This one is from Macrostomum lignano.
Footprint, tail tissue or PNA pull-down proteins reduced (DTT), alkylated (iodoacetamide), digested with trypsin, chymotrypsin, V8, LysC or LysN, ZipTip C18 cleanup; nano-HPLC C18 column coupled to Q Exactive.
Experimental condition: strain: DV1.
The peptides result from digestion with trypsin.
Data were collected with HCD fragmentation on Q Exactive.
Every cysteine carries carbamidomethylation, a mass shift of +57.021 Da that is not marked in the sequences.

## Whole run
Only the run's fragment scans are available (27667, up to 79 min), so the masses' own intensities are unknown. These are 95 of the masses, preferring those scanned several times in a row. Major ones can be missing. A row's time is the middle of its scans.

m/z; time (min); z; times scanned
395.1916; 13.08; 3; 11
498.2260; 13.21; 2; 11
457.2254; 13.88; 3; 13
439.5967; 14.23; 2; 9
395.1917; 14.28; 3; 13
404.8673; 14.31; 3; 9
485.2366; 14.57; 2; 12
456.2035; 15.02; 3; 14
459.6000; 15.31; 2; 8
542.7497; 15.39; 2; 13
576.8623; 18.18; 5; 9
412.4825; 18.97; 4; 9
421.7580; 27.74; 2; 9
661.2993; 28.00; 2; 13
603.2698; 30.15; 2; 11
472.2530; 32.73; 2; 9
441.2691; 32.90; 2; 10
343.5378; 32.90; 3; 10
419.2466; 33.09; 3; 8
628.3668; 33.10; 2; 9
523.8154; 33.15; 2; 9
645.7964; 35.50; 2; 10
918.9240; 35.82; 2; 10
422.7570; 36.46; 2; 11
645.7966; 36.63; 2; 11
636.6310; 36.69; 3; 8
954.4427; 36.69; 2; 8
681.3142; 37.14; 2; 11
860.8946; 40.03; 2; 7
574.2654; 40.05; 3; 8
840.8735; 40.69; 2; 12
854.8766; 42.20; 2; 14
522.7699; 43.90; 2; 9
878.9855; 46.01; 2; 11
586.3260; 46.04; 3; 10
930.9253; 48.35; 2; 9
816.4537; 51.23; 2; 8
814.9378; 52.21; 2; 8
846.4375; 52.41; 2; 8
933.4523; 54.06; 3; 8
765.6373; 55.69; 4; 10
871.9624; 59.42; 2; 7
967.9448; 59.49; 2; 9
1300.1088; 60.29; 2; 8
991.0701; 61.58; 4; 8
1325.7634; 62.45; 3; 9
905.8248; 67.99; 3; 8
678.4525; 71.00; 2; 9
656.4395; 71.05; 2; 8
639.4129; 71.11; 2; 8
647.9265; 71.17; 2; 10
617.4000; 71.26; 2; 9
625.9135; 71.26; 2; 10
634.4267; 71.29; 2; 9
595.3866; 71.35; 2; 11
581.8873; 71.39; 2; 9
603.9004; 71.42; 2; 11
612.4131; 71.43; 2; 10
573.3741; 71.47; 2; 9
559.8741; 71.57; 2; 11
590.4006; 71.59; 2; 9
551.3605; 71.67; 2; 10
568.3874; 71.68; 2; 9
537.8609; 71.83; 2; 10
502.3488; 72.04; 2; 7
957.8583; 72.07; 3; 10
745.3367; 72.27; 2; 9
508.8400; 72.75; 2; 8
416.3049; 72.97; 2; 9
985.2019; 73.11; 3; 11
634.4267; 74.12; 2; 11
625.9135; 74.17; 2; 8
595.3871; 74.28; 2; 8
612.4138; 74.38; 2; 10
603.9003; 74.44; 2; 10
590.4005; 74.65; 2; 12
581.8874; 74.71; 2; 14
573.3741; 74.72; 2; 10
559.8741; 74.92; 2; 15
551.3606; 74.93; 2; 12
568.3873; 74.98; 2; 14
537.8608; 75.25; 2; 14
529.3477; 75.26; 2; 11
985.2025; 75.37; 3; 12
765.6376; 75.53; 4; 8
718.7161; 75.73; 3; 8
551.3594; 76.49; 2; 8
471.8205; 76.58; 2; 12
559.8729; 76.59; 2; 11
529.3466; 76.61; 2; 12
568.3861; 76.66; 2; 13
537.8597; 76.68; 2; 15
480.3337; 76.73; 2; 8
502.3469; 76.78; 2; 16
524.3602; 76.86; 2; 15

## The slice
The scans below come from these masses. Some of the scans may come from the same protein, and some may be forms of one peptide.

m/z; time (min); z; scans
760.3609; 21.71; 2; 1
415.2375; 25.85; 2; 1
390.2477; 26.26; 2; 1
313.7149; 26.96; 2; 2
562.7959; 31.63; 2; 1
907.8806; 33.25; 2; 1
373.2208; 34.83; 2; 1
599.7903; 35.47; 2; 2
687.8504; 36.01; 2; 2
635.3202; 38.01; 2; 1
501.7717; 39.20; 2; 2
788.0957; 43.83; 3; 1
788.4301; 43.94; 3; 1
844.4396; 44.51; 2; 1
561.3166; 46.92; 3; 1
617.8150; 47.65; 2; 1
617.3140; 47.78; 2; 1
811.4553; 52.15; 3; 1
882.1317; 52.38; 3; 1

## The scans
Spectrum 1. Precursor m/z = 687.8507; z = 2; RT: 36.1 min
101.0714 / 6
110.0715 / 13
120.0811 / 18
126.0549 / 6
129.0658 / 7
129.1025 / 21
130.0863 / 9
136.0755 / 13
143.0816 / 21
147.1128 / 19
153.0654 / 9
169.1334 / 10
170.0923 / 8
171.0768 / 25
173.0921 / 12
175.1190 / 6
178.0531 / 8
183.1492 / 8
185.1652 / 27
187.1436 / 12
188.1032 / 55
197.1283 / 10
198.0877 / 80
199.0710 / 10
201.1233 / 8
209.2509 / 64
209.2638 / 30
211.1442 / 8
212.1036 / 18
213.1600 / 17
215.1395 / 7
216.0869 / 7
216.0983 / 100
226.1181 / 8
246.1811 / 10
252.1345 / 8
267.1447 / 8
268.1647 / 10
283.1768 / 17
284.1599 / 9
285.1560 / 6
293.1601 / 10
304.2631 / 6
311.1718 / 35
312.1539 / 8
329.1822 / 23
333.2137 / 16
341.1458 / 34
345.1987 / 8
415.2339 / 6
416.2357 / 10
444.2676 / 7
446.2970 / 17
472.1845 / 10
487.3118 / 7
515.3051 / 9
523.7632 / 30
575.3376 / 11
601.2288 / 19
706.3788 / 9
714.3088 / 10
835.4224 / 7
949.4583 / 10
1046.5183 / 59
Annotation: 216.0983 (b2) | 198.0877 (b2-H2O) | 1046.5183 (y9) | 188.1032 (a2) | 311.1718 (b3-H2O) | 341.1458 (int(PNE)) | 523.7632 (y9++) | 329.1822 (b3) | 129.1025 (y1-H2O) | 601.2288 (int(PNEME)) | 147.1128 (y1) | 212.1036 (int(PN)) | 446.2970 (y4) | 333.2137 (y3) | 187.1436 (int(TL-CO)) | 575.3376 (y5) | 714.3088 (int(PNEMEL)) | 246.1811 (y2) | 199.0710 (b2-NH3) | 197.1283 (int(TL-H2O)) | 949.4583 (y8) | 472.1845 (int(PNEM)) | 130.0863 (y1-NH3) | 706.3788 (y6) | 201.1233 (int(LS)) | 312.1539 (b3-NH3) | 183.1492 (int(LP-CO)) | 211.1442 (int(LP)) | 215.1395 (int(TL)) | 835.4224 (y7)
Match: NTLPNEMELSVK - 0.99
Protein: Proteasome subunit alpha type-1 (BOX15_Mlig001384g1, A0A267FV37)

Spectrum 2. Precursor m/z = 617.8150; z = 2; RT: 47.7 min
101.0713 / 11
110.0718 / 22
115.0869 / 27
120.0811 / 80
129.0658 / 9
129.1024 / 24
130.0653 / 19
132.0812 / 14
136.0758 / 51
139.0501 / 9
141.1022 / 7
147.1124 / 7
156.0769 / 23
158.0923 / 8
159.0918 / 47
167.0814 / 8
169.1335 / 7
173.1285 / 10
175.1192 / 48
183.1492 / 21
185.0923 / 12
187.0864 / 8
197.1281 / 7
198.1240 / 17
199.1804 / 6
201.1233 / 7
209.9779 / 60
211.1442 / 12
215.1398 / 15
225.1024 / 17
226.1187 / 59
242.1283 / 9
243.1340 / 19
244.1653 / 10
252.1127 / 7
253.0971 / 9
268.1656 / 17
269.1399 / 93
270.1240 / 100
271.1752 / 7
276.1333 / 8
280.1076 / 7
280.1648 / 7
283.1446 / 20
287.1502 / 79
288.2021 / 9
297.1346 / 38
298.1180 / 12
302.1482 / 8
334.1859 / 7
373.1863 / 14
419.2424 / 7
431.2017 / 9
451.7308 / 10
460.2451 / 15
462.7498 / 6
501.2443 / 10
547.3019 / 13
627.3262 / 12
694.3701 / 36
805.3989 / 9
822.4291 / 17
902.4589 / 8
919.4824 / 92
Annotation: 919.4824 (y7) | 120.0811 (imm. F) | 287.1502 (a2) | 175.1192 (y1) | 159.0918 (imm. W) | 297.1346 (b2-H2O) | 694.3701 (y5) | 822.4291 (y6) | 460.2451 (y7++) | 373.1863 (int(PQF)) | 547.3019 (y4) | 298.1180 (b2-NH3) | 101.0713 (a1) | 501.2443 (int(PQFQ)) | 451.7308 (y7-NH3++) | 288.2021 (y2) | 805.3989 (y6-NH3) | 158.0923 (y1-NH3) | 902.4589 (y7-NH3) | 419.2424 (y3) | 271.1752 (y2-NH3)
Match: QWPQFQMLR selected as M+1 - 0.99
Protein: UV excision repair protein RAD23 (A0A1I8IHX8)

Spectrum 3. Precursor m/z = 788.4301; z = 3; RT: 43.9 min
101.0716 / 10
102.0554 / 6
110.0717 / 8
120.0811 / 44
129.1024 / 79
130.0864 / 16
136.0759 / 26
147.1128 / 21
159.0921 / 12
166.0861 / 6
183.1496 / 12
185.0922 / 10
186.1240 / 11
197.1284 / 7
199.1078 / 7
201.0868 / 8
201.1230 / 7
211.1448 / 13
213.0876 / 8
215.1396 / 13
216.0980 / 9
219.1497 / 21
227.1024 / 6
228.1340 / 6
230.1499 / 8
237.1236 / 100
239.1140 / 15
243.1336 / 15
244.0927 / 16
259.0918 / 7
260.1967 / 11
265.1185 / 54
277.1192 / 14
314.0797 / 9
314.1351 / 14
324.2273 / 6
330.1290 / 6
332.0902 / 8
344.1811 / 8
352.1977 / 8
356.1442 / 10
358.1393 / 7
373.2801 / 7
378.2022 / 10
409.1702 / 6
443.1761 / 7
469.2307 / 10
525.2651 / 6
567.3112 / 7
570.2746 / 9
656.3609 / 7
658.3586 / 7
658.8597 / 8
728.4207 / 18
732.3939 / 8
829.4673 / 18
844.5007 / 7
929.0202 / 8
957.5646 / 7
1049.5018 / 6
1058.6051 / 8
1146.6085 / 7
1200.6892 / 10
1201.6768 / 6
Annotation: 237.1236 (a2) | 129.1024 (y1-H2O) | 265.1185 (b2) | 136.0759 (imm. Y) | 147.1128 (y1) | 829.4673 (y7) | 728.4207 (y6) | 130.0864 (y1-NH3) | 260.1967 (y2) | 378.2022 (b3) | 1200.6892 (y11) | 469.2307 (int(PEEL)) | 356.1442 (int(PEE)) | 1058.6051 (y9) | 373.2801 (y3) | 957.5646 (y8) | 102.0554 (imm. E) | 1049.5018 (b9) | 525.2651 (b9++)
Match: TYLEGKLDEIAATKTPEELIK selected as M+1 - 0.99
Protein: Proteasome subunit alpha type-1 (BOX15_Mlig001384g1, A0A267FV37)

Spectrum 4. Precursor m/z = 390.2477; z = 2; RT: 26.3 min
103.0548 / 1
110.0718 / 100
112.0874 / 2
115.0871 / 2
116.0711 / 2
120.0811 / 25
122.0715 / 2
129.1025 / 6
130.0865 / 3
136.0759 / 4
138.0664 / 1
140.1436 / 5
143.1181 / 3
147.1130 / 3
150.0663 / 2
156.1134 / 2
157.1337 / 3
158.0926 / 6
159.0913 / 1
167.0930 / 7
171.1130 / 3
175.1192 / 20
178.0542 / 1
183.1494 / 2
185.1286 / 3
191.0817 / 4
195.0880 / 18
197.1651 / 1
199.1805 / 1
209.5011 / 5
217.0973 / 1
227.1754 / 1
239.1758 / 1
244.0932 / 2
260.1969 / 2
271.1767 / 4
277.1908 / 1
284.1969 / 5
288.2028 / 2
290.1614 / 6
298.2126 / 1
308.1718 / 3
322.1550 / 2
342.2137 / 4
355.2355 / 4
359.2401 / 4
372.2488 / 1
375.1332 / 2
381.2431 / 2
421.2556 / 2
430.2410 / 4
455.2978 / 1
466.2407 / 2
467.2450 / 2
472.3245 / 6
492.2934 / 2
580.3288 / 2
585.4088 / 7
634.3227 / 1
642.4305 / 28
Annotation: 110.0718 (imm. H) | 642.4305 (y6) | 175.1192 (y1) | 195.0880 (b2) | 585.4088 (y5) | 167.0930 (a2) | 158.0926 (y1-NH3) | 290.1614 (b3-H2O) | 472.3245 (y4) | 284.1969 (int(GLI)) | 342.2137 (y3-NH3) | 271.1767 (y2-NH3) | 355.2355 (int(GLIA)) | 359.2401 (y3) | 171.1130 (int(GL)) | 308.1718 (b3) | 157.1337 (int(IA-CO)) | 185.1286 (int(IA)) | 143.1181 (int(GL-CO)) | 492.2934 (b5) | 381.2431 (precursor-H2O++) | 288.2028 (y2) | 112.0874 (imm. R-NH3) | 421.2556 (b4) | 298.2126 (int(LIA)) | 199.1805 (int(LI-CO)) | 455.2978 (y4-NH3) | 227.1754 (int(LI))
Match: HGLIALR - 0.99
Protein: Proteasome subunit alpha type-1 (BOX15_Mlig001384g1, A0A267FV37)

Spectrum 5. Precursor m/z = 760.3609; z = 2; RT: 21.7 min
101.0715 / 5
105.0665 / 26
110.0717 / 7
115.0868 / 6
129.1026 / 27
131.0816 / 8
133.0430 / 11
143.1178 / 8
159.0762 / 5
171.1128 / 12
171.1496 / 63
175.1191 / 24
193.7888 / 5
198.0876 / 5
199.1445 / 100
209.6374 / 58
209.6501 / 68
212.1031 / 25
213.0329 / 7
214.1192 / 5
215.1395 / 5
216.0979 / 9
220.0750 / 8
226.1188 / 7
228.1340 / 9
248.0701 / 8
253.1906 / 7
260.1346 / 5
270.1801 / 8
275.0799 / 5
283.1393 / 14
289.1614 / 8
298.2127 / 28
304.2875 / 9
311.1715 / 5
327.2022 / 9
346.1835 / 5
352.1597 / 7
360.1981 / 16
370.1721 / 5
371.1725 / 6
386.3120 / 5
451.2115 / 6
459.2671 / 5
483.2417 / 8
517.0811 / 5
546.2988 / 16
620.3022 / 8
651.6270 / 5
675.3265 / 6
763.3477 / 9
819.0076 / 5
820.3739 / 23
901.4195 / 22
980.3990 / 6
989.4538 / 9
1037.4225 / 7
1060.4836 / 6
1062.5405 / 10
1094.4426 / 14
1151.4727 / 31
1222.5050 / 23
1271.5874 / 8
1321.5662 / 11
Annotation: 199.1445 (b2) | 171.1496 (a2) | 1151.4727 (y12) | 298.2127 (b3) | 175.1191 (y1) | 820.3739 (y8) | 1222.5050 (y13) | 546.2988 (y5) | 360.1981 (y3) | 1094.4426 (y11) | 171.1128 (int(VA)) | 133.0430 (imm. C(cam)) | 1321.5662 (y14) | 327.2022 (int(VVAG)) | 228.1340 (int(VAG)) | 763.3477 (y7) | 289.1614 (y2) | 248.0701 (int(CS)) | 143.1178 (int(VA-CO)) | 220.0750 (int(CS-CO)) | 270.1801 (int(VVA)) | 1037.4225 (y10) | 980.3990 (y9) | 459.2671 (y4) | 275.0799 (int(GGC))
Match: VVVAGGGCGGCSVANR - 0.99
Protein: Uncharacterized protein (BOX15_Mlig023963g1, A0A267FI94)

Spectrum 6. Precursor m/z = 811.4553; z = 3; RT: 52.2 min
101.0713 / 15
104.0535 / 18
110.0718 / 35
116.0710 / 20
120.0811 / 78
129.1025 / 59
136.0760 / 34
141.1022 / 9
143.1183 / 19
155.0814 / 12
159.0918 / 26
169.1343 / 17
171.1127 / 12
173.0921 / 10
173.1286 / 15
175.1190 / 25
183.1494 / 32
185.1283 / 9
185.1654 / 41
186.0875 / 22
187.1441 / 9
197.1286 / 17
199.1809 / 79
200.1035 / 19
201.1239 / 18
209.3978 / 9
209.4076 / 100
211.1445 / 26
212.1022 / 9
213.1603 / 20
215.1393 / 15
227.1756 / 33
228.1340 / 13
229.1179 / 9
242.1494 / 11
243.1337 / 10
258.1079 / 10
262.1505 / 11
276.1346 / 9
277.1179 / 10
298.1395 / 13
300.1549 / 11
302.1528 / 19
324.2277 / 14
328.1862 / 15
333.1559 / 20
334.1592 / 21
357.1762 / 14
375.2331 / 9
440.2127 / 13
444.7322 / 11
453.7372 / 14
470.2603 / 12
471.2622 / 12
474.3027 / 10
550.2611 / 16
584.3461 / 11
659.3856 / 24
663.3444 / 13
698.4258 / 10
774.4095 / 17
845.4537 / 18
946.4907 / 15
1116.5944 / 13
Annotation: 199.1809 (a2) | 110.0718 (imm. H) | 227.1756 (b2) | 175.1190 (y1) | 659.3856 (y6) | 845.4537 (y8) | 774.4095 (y7) | 550.2611 (int(PIDSH)) | 101.0713 (imm. Q) | 946.4907 (y9) | 324.2277 (b3) | 663.3444 (int(PIDSHI)) | 1116.5944 (y11) | 262.1505 (y2) | 584.3461 (y5-H2O) | 242.1494 (int(IAG)) | 474.3027 (y4) | 375.2331 (y3)
Match: IIPIDSHIGVSIAGLTADGQVLSR - 0.90
Protein: Proteasome subunit alpha type-1 (BOX15_Mlig001384g1, A0A267FV37)

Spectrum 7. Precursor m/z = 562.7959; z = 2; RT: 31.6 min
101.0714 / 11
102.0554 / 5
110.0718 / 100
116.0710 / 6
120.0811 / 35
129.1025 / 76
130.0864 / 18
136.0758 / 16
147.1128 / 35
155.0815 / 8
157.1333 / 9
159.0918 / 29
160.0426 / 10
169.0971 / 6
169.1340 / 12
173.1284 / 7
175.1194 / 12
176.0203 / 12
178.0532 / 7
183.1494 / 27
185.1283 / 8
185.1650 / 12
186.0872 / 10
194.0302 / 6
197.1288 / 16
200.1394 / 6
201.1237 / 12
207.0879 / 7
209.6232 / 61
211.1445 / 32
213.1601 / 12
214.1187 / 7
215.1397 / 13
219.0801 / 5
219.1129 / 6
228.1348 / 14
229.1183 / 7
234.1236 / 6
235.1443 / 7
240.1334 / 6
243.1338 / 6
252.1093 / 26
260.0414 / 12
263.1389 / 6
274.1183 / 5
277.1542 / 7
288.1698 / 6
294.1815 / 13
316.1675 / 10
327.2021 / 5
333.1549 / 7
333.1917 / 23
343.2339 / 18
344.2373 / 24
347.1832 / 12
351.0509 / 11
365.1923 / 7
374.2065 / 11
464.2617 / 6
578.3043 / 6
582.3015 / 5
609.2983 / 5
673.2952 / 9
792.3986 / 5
Annotation: 110.0718 (imm. H) | 129.1025 (y1-H2O) | 147.1128 (y1) | 159.0918 (imm. W) | 252.1093 (b2) | 333.1917 (y2) | 130.0864 (y1-NH3) | 347.1832 (b3-H2O) | 316.1675 (y2-NH3) | 365.1923 (b3) | 464.2617 (b4) | 578.3043 (b5) | 792.3986 (b7) | 327.2021 (int(NLV))
Match: HNLVNVDWK - 0.99
Protein: Uncharacterized protein (BOX15_Mlig023963g1, A0A267FI94)

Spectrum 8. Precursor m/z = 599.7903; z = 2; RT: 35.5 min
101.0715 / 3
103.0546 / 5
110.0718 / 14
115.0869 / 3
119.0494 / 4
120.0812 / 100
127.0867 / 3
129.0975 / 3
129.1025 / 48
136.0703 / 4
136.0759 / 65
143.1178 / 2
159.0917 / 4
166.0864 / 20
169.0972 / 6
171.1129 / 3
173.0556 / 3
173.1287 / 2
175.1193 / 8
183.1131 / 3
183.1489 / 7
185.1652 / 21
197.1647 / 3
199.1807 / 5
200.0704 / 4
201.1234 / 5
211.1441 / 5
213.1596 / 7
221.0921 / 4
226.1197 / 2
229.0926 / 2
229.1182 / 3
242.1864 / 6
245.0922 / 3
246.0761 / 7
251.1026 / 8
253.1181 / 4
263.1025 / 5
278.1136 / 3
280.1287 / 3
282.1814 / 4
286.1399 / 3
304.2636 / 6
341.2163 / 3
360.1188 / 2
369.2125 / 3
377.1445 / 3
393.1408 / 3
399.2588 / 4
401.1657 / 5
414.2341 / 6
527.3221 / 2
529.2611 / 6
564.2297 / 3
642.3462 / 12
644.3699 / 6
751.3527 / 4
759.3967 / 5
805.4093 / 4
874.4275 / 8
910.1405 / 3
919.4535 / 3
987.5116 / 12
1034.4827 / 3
Annotation: none
Match: unassigned

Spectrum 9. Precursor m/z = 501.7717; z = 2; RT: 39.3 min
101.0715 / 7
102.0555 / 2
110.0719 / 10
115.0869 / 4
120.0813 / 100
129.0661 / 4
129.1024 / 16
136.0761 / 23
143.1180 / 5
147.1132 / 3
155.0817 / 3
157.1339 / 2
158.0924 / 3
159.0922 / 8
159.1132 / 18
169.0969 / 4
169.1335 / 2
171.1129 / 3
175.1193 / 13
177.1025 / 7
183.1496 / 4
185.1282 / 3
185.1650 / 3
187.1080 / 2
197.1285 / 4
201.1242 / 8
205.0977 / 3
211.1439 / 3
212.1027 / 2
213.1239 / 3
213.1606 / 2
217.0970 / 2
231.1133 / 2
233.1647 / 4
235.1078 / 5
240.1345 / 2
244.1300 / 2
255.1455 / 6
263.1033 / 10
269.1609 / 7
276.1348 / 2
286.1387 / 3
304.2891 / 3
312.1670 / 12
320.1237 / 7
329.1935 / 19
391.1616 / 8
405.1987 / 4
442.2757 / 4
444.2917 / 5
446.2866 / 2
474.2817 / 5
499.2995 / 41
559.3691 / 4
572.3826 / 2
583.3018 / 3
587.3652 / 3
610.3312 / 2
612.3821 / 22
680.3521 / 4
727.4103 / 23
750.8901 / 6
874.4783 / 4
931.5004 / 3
Annotation: 120.0813 (imm. F) | 499.2995 (y5) | 727.4103 (y7) | 612.3821 (y6) | 329.1935 (y3) | 175.1193 (y1) | 312.1670 (y3-NH3) | 263.1033 (int(FD)) | 391.1616 (b4) | 177.1025 (int(GF-CO)) | 320.1237 (int(GFD)) | 101.0715 (a2) | 255.1455 (y2-NH3) | 143.1180 (int(IG-CO)) | 235.1078 (int(FD-CO)) | 442.2757 (y4) | 874.4783 (y8) | 129.0661 (b2) | 155.0817 (int(GP)) | 205.0977 (int(GF)) | 171.1129 (int(IG)) | 286.1387 (int(DIG)) | 931.5004 (y9) | 158.0924 (y1-NH3) | 276.1348 (b3)
Match: AGFDIGIGPR - 0.99
Protein: Proteasome subunit alpha type-1 (BOX15_Mlig001384g1, A0A267FV37)

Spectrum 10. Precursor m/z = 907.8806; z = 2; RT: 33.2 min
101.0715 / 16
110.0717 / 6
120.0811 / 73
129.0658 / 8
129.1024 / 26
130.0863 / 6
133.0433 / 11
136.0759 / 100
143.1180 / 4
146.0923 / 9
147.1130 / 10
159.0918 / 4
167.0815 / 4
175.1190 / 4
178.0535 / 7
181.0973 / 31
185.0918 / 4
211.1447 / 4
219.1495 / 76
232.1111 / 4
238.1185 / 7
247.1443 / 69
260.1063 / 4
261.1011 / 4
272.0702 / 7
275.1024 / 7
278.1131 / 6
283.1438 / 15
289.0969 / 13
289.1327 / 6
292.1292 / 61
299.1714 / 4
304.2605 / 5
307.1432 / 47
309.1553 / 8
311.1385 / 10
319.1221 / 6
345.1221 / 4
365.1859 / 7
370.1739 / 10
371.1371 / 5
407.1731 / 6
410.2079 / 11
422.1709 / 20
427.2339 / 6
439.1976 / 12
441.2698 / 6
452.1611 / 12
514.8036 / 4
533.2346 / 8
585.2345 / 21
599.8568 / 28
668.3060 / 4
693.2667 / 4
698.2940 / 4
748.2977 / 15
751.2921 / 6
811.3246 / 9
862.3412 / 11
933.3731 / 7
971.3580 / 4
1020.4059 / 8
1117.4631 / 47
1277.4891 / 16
Annotation: 136.0759 (imm. Y) | 219.1495 (a2) | 120.0811 (imm. F) | 247.1443 (b2) | 292.1292 (int(YQ)) | 1117.4631 (y9) | 307.1432 (y2) | 129.1024 (y1-H2O) | 585.2345 (y4) | 422.1709 (y3) | 1277.4891 (y10) | 101.0715 (imm. Q) | 283.1438 (int(FY-CO)) | 748.2977 (y5) | 289.0969 (int(QC)) | 452.1611 (int(YQC)) | 439.1976 (int(FYQ)) | 410.2079 (b3) | 133.0433 (imm. C(cam)) | 862.3412 (y6) | 147.1130 (y1) | 311.1385 (int(FY)) | 370.1739 (int(PSAN)) | 533.2346 (int(PSANY)) | 1020.4059 (y8) | 933.3731 (y7) | 278.1131 (int(NY)) | 289.1327 (y2-H2O) | 130.0863 (y1-NH3) | 698.2940 (b5) | 345.1221 (int(CPS)) | 167.0815 (int(PS-H2O)) | 185.0918 (int(PS)) | 261.1011 (int(QC-CO))
Match: VFYQCPSANYYDCK - 0.99
Protein: Proteasome subunit alpha type-1 (BOX15_Mlig001384g1, A0A267FV37)

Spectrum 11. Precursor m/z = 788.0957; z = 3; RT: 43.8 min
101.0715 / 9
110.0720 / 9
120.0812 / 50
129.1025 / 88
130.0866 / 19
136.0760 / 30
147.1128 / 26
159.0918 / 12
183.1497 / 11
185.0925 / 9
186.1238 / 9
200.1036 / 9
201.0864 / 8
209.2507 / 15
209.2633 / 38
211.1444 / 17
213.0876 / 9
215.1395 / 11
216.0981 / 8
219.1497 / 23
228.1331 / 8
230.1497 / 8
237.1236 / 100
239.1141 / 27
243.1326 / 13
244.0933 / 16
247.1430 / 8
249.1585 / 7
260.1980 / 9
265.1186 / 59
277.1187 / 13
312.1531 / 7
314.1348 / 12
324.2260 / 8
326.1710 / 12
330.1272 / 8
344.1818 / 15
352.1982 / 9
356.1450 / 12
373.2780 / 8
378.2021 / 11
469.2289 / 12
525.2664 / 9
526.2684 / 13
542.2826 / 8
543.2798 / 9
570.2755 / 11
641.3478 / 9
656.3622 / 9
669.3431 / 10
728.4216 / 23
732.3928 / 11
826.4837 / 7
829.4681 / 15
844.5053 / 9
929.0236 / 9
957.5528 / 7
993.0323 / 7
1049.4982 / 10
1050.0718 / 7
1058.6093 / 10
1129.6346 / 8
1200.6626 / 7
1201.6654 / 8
Annotation: 237.1236 (a2) | 129.1025 (y1-H2O) | 265.1186 (b2) | 136.0760 (imm. Y) | 147.1128 (y1) | 728.4216 (y6) | 130.0866 (y1-NH3) | 829.4681 (y7) | 356.1450 (int(PEE)) | 469.2289 (int(PEEL)) | 378.2021 (b3) | 1058.6093 (y9) | 1049.4982 (b9) | 260.1980 (y2) | 525.2664 (b9++) | 1129.6346 (y10) | 1201.6654 (y11 isotope) | 373.2780 (y3) | 957.5528 (y8) | 993.0323 (y18++) | 1200.6626 (y11)
Match: TYLEGKLDEIAATKTPEELIK - 0.99
Protein: Proteasome subunit alpha type-1 (BOX15_Mlig001384g1, A0A267FV37)

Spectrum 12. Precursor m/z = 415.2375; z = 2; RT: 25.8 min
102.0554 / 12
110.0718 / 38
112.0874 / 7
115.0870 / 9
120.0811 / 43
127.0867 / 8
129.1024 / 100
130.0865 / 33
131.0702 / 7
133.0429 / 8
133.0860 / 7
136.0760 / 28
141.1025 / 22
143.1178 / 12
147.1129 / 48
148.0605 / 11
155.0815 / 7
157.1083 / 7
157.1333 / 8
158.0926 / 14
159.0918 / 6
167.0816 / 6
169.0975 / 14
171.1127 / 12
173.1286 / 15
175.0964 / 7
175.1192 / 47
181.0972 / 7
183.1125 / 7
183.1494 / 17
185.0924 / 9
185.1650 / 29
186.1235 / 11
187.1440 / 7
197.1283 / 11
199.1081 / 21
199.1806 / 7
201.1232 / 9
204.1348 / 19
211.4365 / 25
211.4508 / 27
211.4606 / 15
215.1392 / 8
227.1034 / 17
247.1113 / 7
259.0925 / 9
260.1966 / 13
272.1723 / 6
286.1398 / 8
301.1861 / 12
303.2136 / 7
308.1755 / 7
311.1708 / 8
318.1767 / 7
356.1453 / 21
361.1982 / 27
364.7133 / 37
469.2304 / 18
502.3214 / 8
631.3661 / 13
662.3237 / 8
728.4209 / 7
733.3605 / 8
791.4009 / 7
Compared with scan 11, the neutral mass is about 1532.80 Da lighter. The peaks in common include scan 11's y1, y2 and y6.
Annotation: 129.1024 (y1-H2O) | 147.1129 (y1) | 364.7133 (y6++) | 130.0865 (y1-NH3) | 199.1081 (b2) | 260.1966 (y2) | 631.3661 (y5) | 102.0554 (imm. E) | 171.1127 (a2) | 502.3214 (y4) | 181.0972 (b2-H2O) | 728.4209 (y6)
Match: TPEELIK - 0.99
Protein: Proteasome subunit alpha type-1 (BOX15_Mlig001384g1, A0A267FV37)

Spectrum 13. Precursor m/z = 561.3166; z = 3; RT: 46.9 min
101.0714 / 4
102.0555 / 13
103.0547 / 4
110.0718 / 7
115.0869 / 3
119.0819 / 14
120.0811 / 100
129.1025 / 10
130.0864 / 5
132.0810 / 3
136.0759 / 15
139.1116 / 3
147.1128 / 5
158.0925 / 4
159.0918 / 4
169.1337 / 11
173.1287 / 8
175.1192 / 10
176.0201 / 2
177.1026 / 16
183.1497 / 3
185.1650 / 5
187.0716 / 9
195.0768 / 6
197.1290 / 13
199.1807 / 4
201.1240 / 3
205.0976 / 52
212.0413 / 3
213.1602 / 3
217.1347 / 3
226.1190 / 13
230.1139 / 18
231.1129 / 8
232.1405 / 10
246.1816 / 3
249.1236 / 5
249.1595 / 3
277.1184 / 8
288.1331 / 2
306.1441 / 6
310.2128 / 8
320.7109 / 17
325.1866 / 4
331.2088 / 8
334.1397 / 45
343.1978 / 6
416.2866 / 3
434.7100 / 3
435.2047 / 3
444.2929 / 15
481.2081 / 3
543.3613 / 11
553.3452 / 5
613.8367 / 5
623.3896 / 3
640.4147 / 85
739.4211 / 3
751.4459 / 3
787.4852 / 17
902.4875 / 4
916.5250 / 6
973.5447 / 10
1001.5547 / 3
Annotation: 230.1139 (b2) | 136.0759 (imm. Y) | 129.1025 (y1-H2O) | 110.0718 (imm. H) | 343.1978 (b3) | 147.1128 (y1) | 613.8367 (y10++) | 130.0864 (y1-NH3) | 159.0918 (imm. W) | 902.4875 (y7) | 101.0714 (imm. Q) | 325.1866 (b3-H2O) | 1001.5547 (y8) | 246.1816 (y2) | 739.4211 (y6) | 416.2866 (y4)
Match: TQLLPQVYWHGLVK - 0.90
Protein: Uncharacterized protein (BOX15_Mlig023963g1, A0A267FI94)
Apparently also in the isolation window: FGEFPVLVGR, charge 2, m/z 560.81; its peaks: 175.1192 (y1) | 205.0976 (b2) | 232.1405 (y2) | 331.2088 (y3) | 334.1397 (b3) | 444.2929 (y4) | 481.2081 (b4) | 543.3613 (y5) | 640.4147 (y6) | 787.4852 (y7) | 916.5250 (y8) | 973.5447 (y9)

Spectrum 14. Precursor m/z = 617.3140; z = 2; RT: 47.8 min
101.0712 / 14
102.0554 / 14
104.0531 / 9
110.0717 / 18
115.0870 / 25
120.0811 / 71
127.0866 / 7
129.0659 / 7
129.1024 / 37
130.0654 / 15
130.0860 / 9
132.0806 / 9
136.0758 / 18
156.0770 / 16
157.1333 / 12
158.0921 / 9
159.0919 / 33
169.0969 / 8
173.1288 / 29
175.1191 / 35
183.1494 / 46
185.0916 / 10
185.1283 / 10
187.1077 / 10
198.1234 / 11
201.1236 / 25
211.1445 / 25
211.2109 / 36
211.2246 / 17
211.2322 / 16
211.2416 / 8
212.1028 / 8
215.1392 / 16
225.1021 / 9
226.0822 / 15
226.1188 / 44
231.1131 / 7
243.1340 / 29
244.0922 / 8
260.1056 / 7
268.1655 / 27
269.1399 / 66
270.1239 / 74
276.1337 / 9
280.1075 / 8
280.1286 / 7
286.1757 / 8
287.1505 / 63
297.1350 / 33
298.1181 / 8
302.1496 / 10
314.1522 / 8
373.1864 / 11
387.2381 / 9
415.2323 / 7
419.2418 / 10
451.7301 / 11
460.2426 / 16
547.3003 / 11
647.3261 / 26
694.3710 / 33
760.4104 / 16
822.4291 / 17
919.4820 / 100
Annotation: 919.4820 (y7) | 120.0811 (imm. F) | 287.1505 (a2) | 175.1191 (y1) | 297.1350 (b2-H2O) | 694.3710 (y5) | 159.0919 (imm. W) | 822.4291 (y6) | 460.2426 (y7++) | 101.0712 (a1) | 373.1864 (int(PQF)) | 451.7301 (y7-NH3++) | 547.3003 (y4) | 419.2418 (y3) | 158.0921 (y1-NH3) | 104.0531 (imm. M) | 298.1181 (b2-NH3)
Match: QWPQFQMLR - 0.99
Protein: UV excision repair protein RAD23 (A0A1I8IHX8)

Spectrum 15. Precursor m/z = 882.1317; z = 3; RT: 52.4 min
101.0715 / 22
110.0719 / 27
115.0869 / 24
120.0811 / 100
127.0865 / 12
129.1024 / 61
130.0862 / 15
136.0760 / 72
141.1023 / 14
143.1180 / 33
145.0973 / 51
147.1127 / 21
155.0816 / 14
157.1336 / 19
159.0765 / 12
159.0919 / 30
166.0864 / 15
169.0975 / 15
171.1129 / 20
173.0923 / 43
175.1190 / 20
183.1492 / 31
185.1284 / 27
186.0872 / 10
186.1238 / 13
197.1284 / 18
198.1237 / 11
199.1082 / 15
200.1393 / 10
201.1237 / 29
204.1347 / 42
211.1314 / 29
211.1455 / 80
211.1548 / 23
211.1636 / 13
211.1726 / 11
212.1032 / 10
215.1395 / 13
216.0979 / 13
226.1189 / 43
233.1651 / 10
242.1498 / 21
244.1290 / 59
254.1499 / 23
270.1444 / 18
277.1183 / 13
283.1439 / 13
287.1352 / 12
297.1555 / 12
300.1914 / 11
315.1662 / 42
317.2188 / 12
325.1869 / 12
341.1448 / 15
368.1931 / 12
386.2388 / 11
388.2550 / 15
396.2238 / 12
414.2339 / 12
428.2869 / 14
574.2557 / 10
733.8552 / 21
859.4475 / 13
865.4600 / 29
Annotation: 129.1024 (y1-H2O) | 244.1290 (b3) | 145.0973 (a2) | 173.0923 (b2) | 226.1189 (b3-H2O) | 315.1662 (b4) | 101.0715 (imm. Q) | 242.1498 (int(AAV)) | 147.1127 (y1) | 130.0862 (y1-NH3) | 155.0816 (b2-H2O) | 859.4475 (y8) | 297.1555 (b4-H2O) | 287.1352 (int(ASQ)) | 414.2339 (b5) | 396.2238 (b5-H2O) | 300.1914 (int(SIV)) | 386.2388 (a5)
Match: TAAAVASQASIVATNLSEVMAGRPAEK selected as M+1 - 0.60
Protein: Uncharacterized protein (BOX15_Mlig023963g1, A0A267FI94), if the peptide is right

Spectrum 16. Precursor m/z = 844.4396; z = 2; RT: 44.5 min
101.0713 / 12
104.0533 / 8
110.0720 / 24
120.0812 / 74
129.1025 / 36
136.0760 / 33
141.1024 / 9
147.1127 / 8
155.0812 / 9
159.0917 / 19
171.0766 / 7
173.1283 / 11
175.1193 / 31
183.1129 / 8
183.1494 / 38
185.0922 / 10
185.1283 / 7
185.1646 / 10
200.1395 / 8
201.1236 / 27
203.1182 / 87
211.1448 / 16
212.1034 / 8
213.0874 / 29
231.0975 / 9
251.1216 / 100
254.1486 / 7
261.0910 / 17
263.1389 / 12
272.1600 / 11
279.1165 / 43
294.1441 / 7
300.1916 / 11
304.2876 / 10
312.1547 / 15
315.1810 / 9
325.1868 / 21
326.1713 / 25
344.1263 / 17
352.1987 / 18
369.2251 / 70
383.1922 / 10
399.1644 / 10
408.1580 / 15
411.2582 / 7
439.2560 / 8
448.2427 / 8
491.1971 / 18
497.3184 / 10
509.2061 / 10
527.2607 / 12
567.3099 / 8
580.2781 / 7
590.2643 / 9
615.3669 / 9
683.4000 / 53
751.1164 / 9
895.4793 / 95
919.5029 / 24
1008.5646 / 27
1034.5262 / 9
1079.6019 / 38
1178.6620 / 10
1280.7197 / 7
Annotation: none
Match: unidentified

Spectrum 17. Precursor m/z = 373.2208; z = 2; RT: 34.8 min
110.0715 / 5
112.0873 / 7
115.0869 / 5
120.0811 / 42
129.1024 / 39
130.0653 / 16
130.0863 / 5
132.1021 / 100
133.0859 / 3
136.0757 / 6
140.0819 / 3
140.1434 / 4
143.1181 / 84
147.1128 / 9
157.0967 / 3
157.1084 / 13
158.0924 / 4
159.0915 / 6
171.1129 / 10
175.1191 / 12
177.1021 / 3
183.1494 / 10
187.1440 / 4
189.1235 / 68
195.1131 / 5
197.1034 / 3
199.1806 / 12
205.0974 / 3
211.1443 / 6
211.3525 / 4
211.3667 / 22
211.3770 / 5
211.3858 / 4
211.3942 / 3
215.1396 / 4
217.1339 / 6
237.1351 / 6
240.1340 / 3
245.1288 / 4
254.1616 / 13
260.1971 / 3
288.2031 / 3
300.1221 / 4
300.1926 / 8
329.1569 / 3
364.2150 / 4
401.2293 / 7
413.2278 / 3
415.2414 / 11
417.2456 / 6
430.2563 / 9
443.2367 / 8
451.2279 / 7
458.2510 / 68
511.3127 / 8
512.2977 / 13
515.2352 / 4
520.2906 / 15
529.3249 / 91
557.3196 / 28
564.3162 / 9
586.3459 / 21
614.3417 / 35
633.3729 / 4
Annotation: 132.1021 (y1) | 529.3249 (a5) | 189.1235 (y2) | 458.2510 (b4) | 120.0811 (imm. F) | 614.3417 (b6) | 557.3196 (b5) | 586.3459 (a6) | 254.1616 (b2) | 171.1129 (y2-H2O) | 430.2563 (a4) | 112.0873 (imm. R-NH3) | 401.2293 (b3) | 237.1351 (b2-NH3) | 364.2150 (precursor-H2O++)
Match: RPFGVGL - 0.95
Protein: Proteasome subunit alpha type-1 (BOX15_Mlig001384g1, A0A267FV37)

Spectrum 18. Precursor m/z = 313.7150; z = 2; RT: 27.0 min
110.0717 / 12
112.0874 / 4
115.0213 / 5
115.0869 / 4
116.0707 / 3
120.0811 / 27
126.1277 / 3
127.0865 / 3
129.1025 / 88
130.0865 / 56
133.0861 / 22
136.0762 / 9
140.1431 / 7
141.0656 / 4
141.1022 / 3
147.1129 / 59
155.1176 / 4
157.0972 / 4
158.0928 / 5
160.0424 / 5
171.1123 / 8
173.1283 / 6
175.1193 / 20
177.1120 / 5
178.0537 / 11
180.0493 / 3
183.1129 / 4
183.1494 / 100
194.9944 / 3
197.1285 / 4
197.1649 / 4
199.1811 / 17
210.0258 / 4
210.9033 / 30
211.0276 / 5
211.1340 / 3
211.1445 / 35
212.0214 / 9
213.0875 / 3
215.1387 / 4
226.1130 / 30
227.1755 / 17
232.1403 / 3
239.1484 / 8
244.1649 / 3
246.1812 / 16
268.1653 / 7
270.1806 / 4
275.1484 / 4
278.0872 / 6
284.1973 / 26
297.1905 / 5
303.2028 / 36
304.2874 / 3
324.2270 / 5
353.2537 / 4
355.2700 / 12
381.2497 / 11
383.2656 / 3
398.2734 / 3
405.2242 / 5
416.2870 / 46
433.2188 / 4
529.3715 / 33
Annotation: none
Match: unassigned

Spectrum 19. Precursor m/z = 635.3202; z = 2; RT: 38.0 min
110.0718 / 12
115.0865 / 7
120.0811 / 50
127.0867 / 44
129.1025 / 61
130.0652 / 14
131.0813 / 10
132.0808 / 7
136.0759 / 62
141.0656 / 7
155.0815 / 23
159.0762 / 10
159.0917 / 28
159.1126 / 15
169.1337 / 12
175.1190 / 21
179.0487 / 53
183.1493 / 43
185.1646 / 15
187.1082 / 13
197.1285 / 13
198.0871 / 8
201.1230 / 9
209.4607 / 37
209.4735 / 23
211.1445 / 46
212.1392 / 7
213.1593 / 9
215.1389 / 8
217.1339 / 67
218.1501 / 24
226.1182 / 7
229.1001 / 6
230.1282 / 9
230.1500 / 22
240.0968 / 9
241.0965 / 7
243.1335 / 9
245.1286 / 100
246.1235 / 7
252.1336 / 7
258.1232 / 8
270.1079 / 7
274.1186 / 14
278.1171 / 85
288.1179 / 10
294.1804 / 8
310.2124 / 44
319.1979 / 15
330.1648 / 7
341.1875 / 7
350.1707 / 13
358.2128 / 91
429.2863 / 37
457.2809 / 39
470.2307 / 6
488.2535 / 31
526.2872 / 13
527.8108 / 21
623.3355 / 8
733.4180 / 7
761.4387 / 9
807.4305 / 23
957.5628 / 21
Annotation: none
Match: no peptide assigned

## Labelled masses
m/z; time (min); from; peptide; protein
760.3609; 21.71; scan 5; VVVAGGGCGGCSVANR; Uncharacterized protein (A0A267FI94)
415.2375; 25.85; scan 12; TPEELIK; Proteasome subunit alpha type-1 (A0A267FV37)
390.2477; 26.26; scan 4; HGLIALR; Proteasome subunit alpha type-1 (A0A267FV37)
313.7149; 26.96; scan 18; no label; -
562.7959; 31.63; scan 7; HNLVNVDWK; Uncharacterized protein (A0A267FI94)
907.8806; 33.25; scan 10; VFYQCPSANYYDCK; Proteasome subunit alpha type-1 (A0A267FV37)
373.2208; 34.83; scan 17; RPFGVGL; Proteasome subunit alpha type-1 (A0A267FV37)
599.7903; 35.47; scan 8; no label; -
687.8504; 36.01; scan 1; NTLPNEMELSVK; Proteasome subunit alpha type-1 (A0A267FV37)
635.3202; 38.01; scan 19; no label; -
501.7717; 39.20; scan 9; AGFDIGIGPR; Proteasome subunit alpha type-1 (A0A267FV37)
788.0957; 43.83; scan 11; TYLEGKLDEIAATKTPEELIK; Proteasome subunit alpha type-1 (A0A267FV37)
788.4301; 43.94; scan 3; TYLEGKLDEIAATKTPEELIK selected as M+1; Proteasome subunit alpha type-1 (A0A267FV37)
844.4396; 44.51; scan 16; no label; -
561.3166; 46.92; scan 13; TQLLPQVYWHGLVK; Uncharacterized protein (A0A267FI94)
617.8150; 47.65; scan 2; QWPQFQMLR selected as M+1; UV excision repair protein RAD23 (A0A1I8IHX8)
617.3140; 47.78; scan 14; QWPQFQMLR; UV excision repair protein RAD23 (A0A1I8IHX8)
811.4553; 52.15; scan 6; IIPIDSHIGVSIAGLTADGQVLSR; Proteasome subunit alpha type-1 (A0A267FV37)
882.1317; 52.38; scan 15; TAAAVASQASIVATNLSEVMAGRPAEK selected as M+1 (uncertain); Uncharacterized protein (A0A267FI94), if the peptide is right

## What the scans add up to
- Scans 1, 3, 4, 6, 9, 10, 11, 12 and 17: 8 peptides of Proteasome subunit alpha type-1 (BOX15_Mlig001384g1, A0A267FV37). These scans cover residues 63-86, 126-132, 135-158 and 171-210 of its 280 residues.
- Scans 5, 7 and 13: 3 peptides of Uncharacterized protein (BOX15_Mlig023963g1, A0A267FI94). These scans cover residues 25-40, 241-249 and 400-413 of its 436 residues. Scan 15 may belong here too.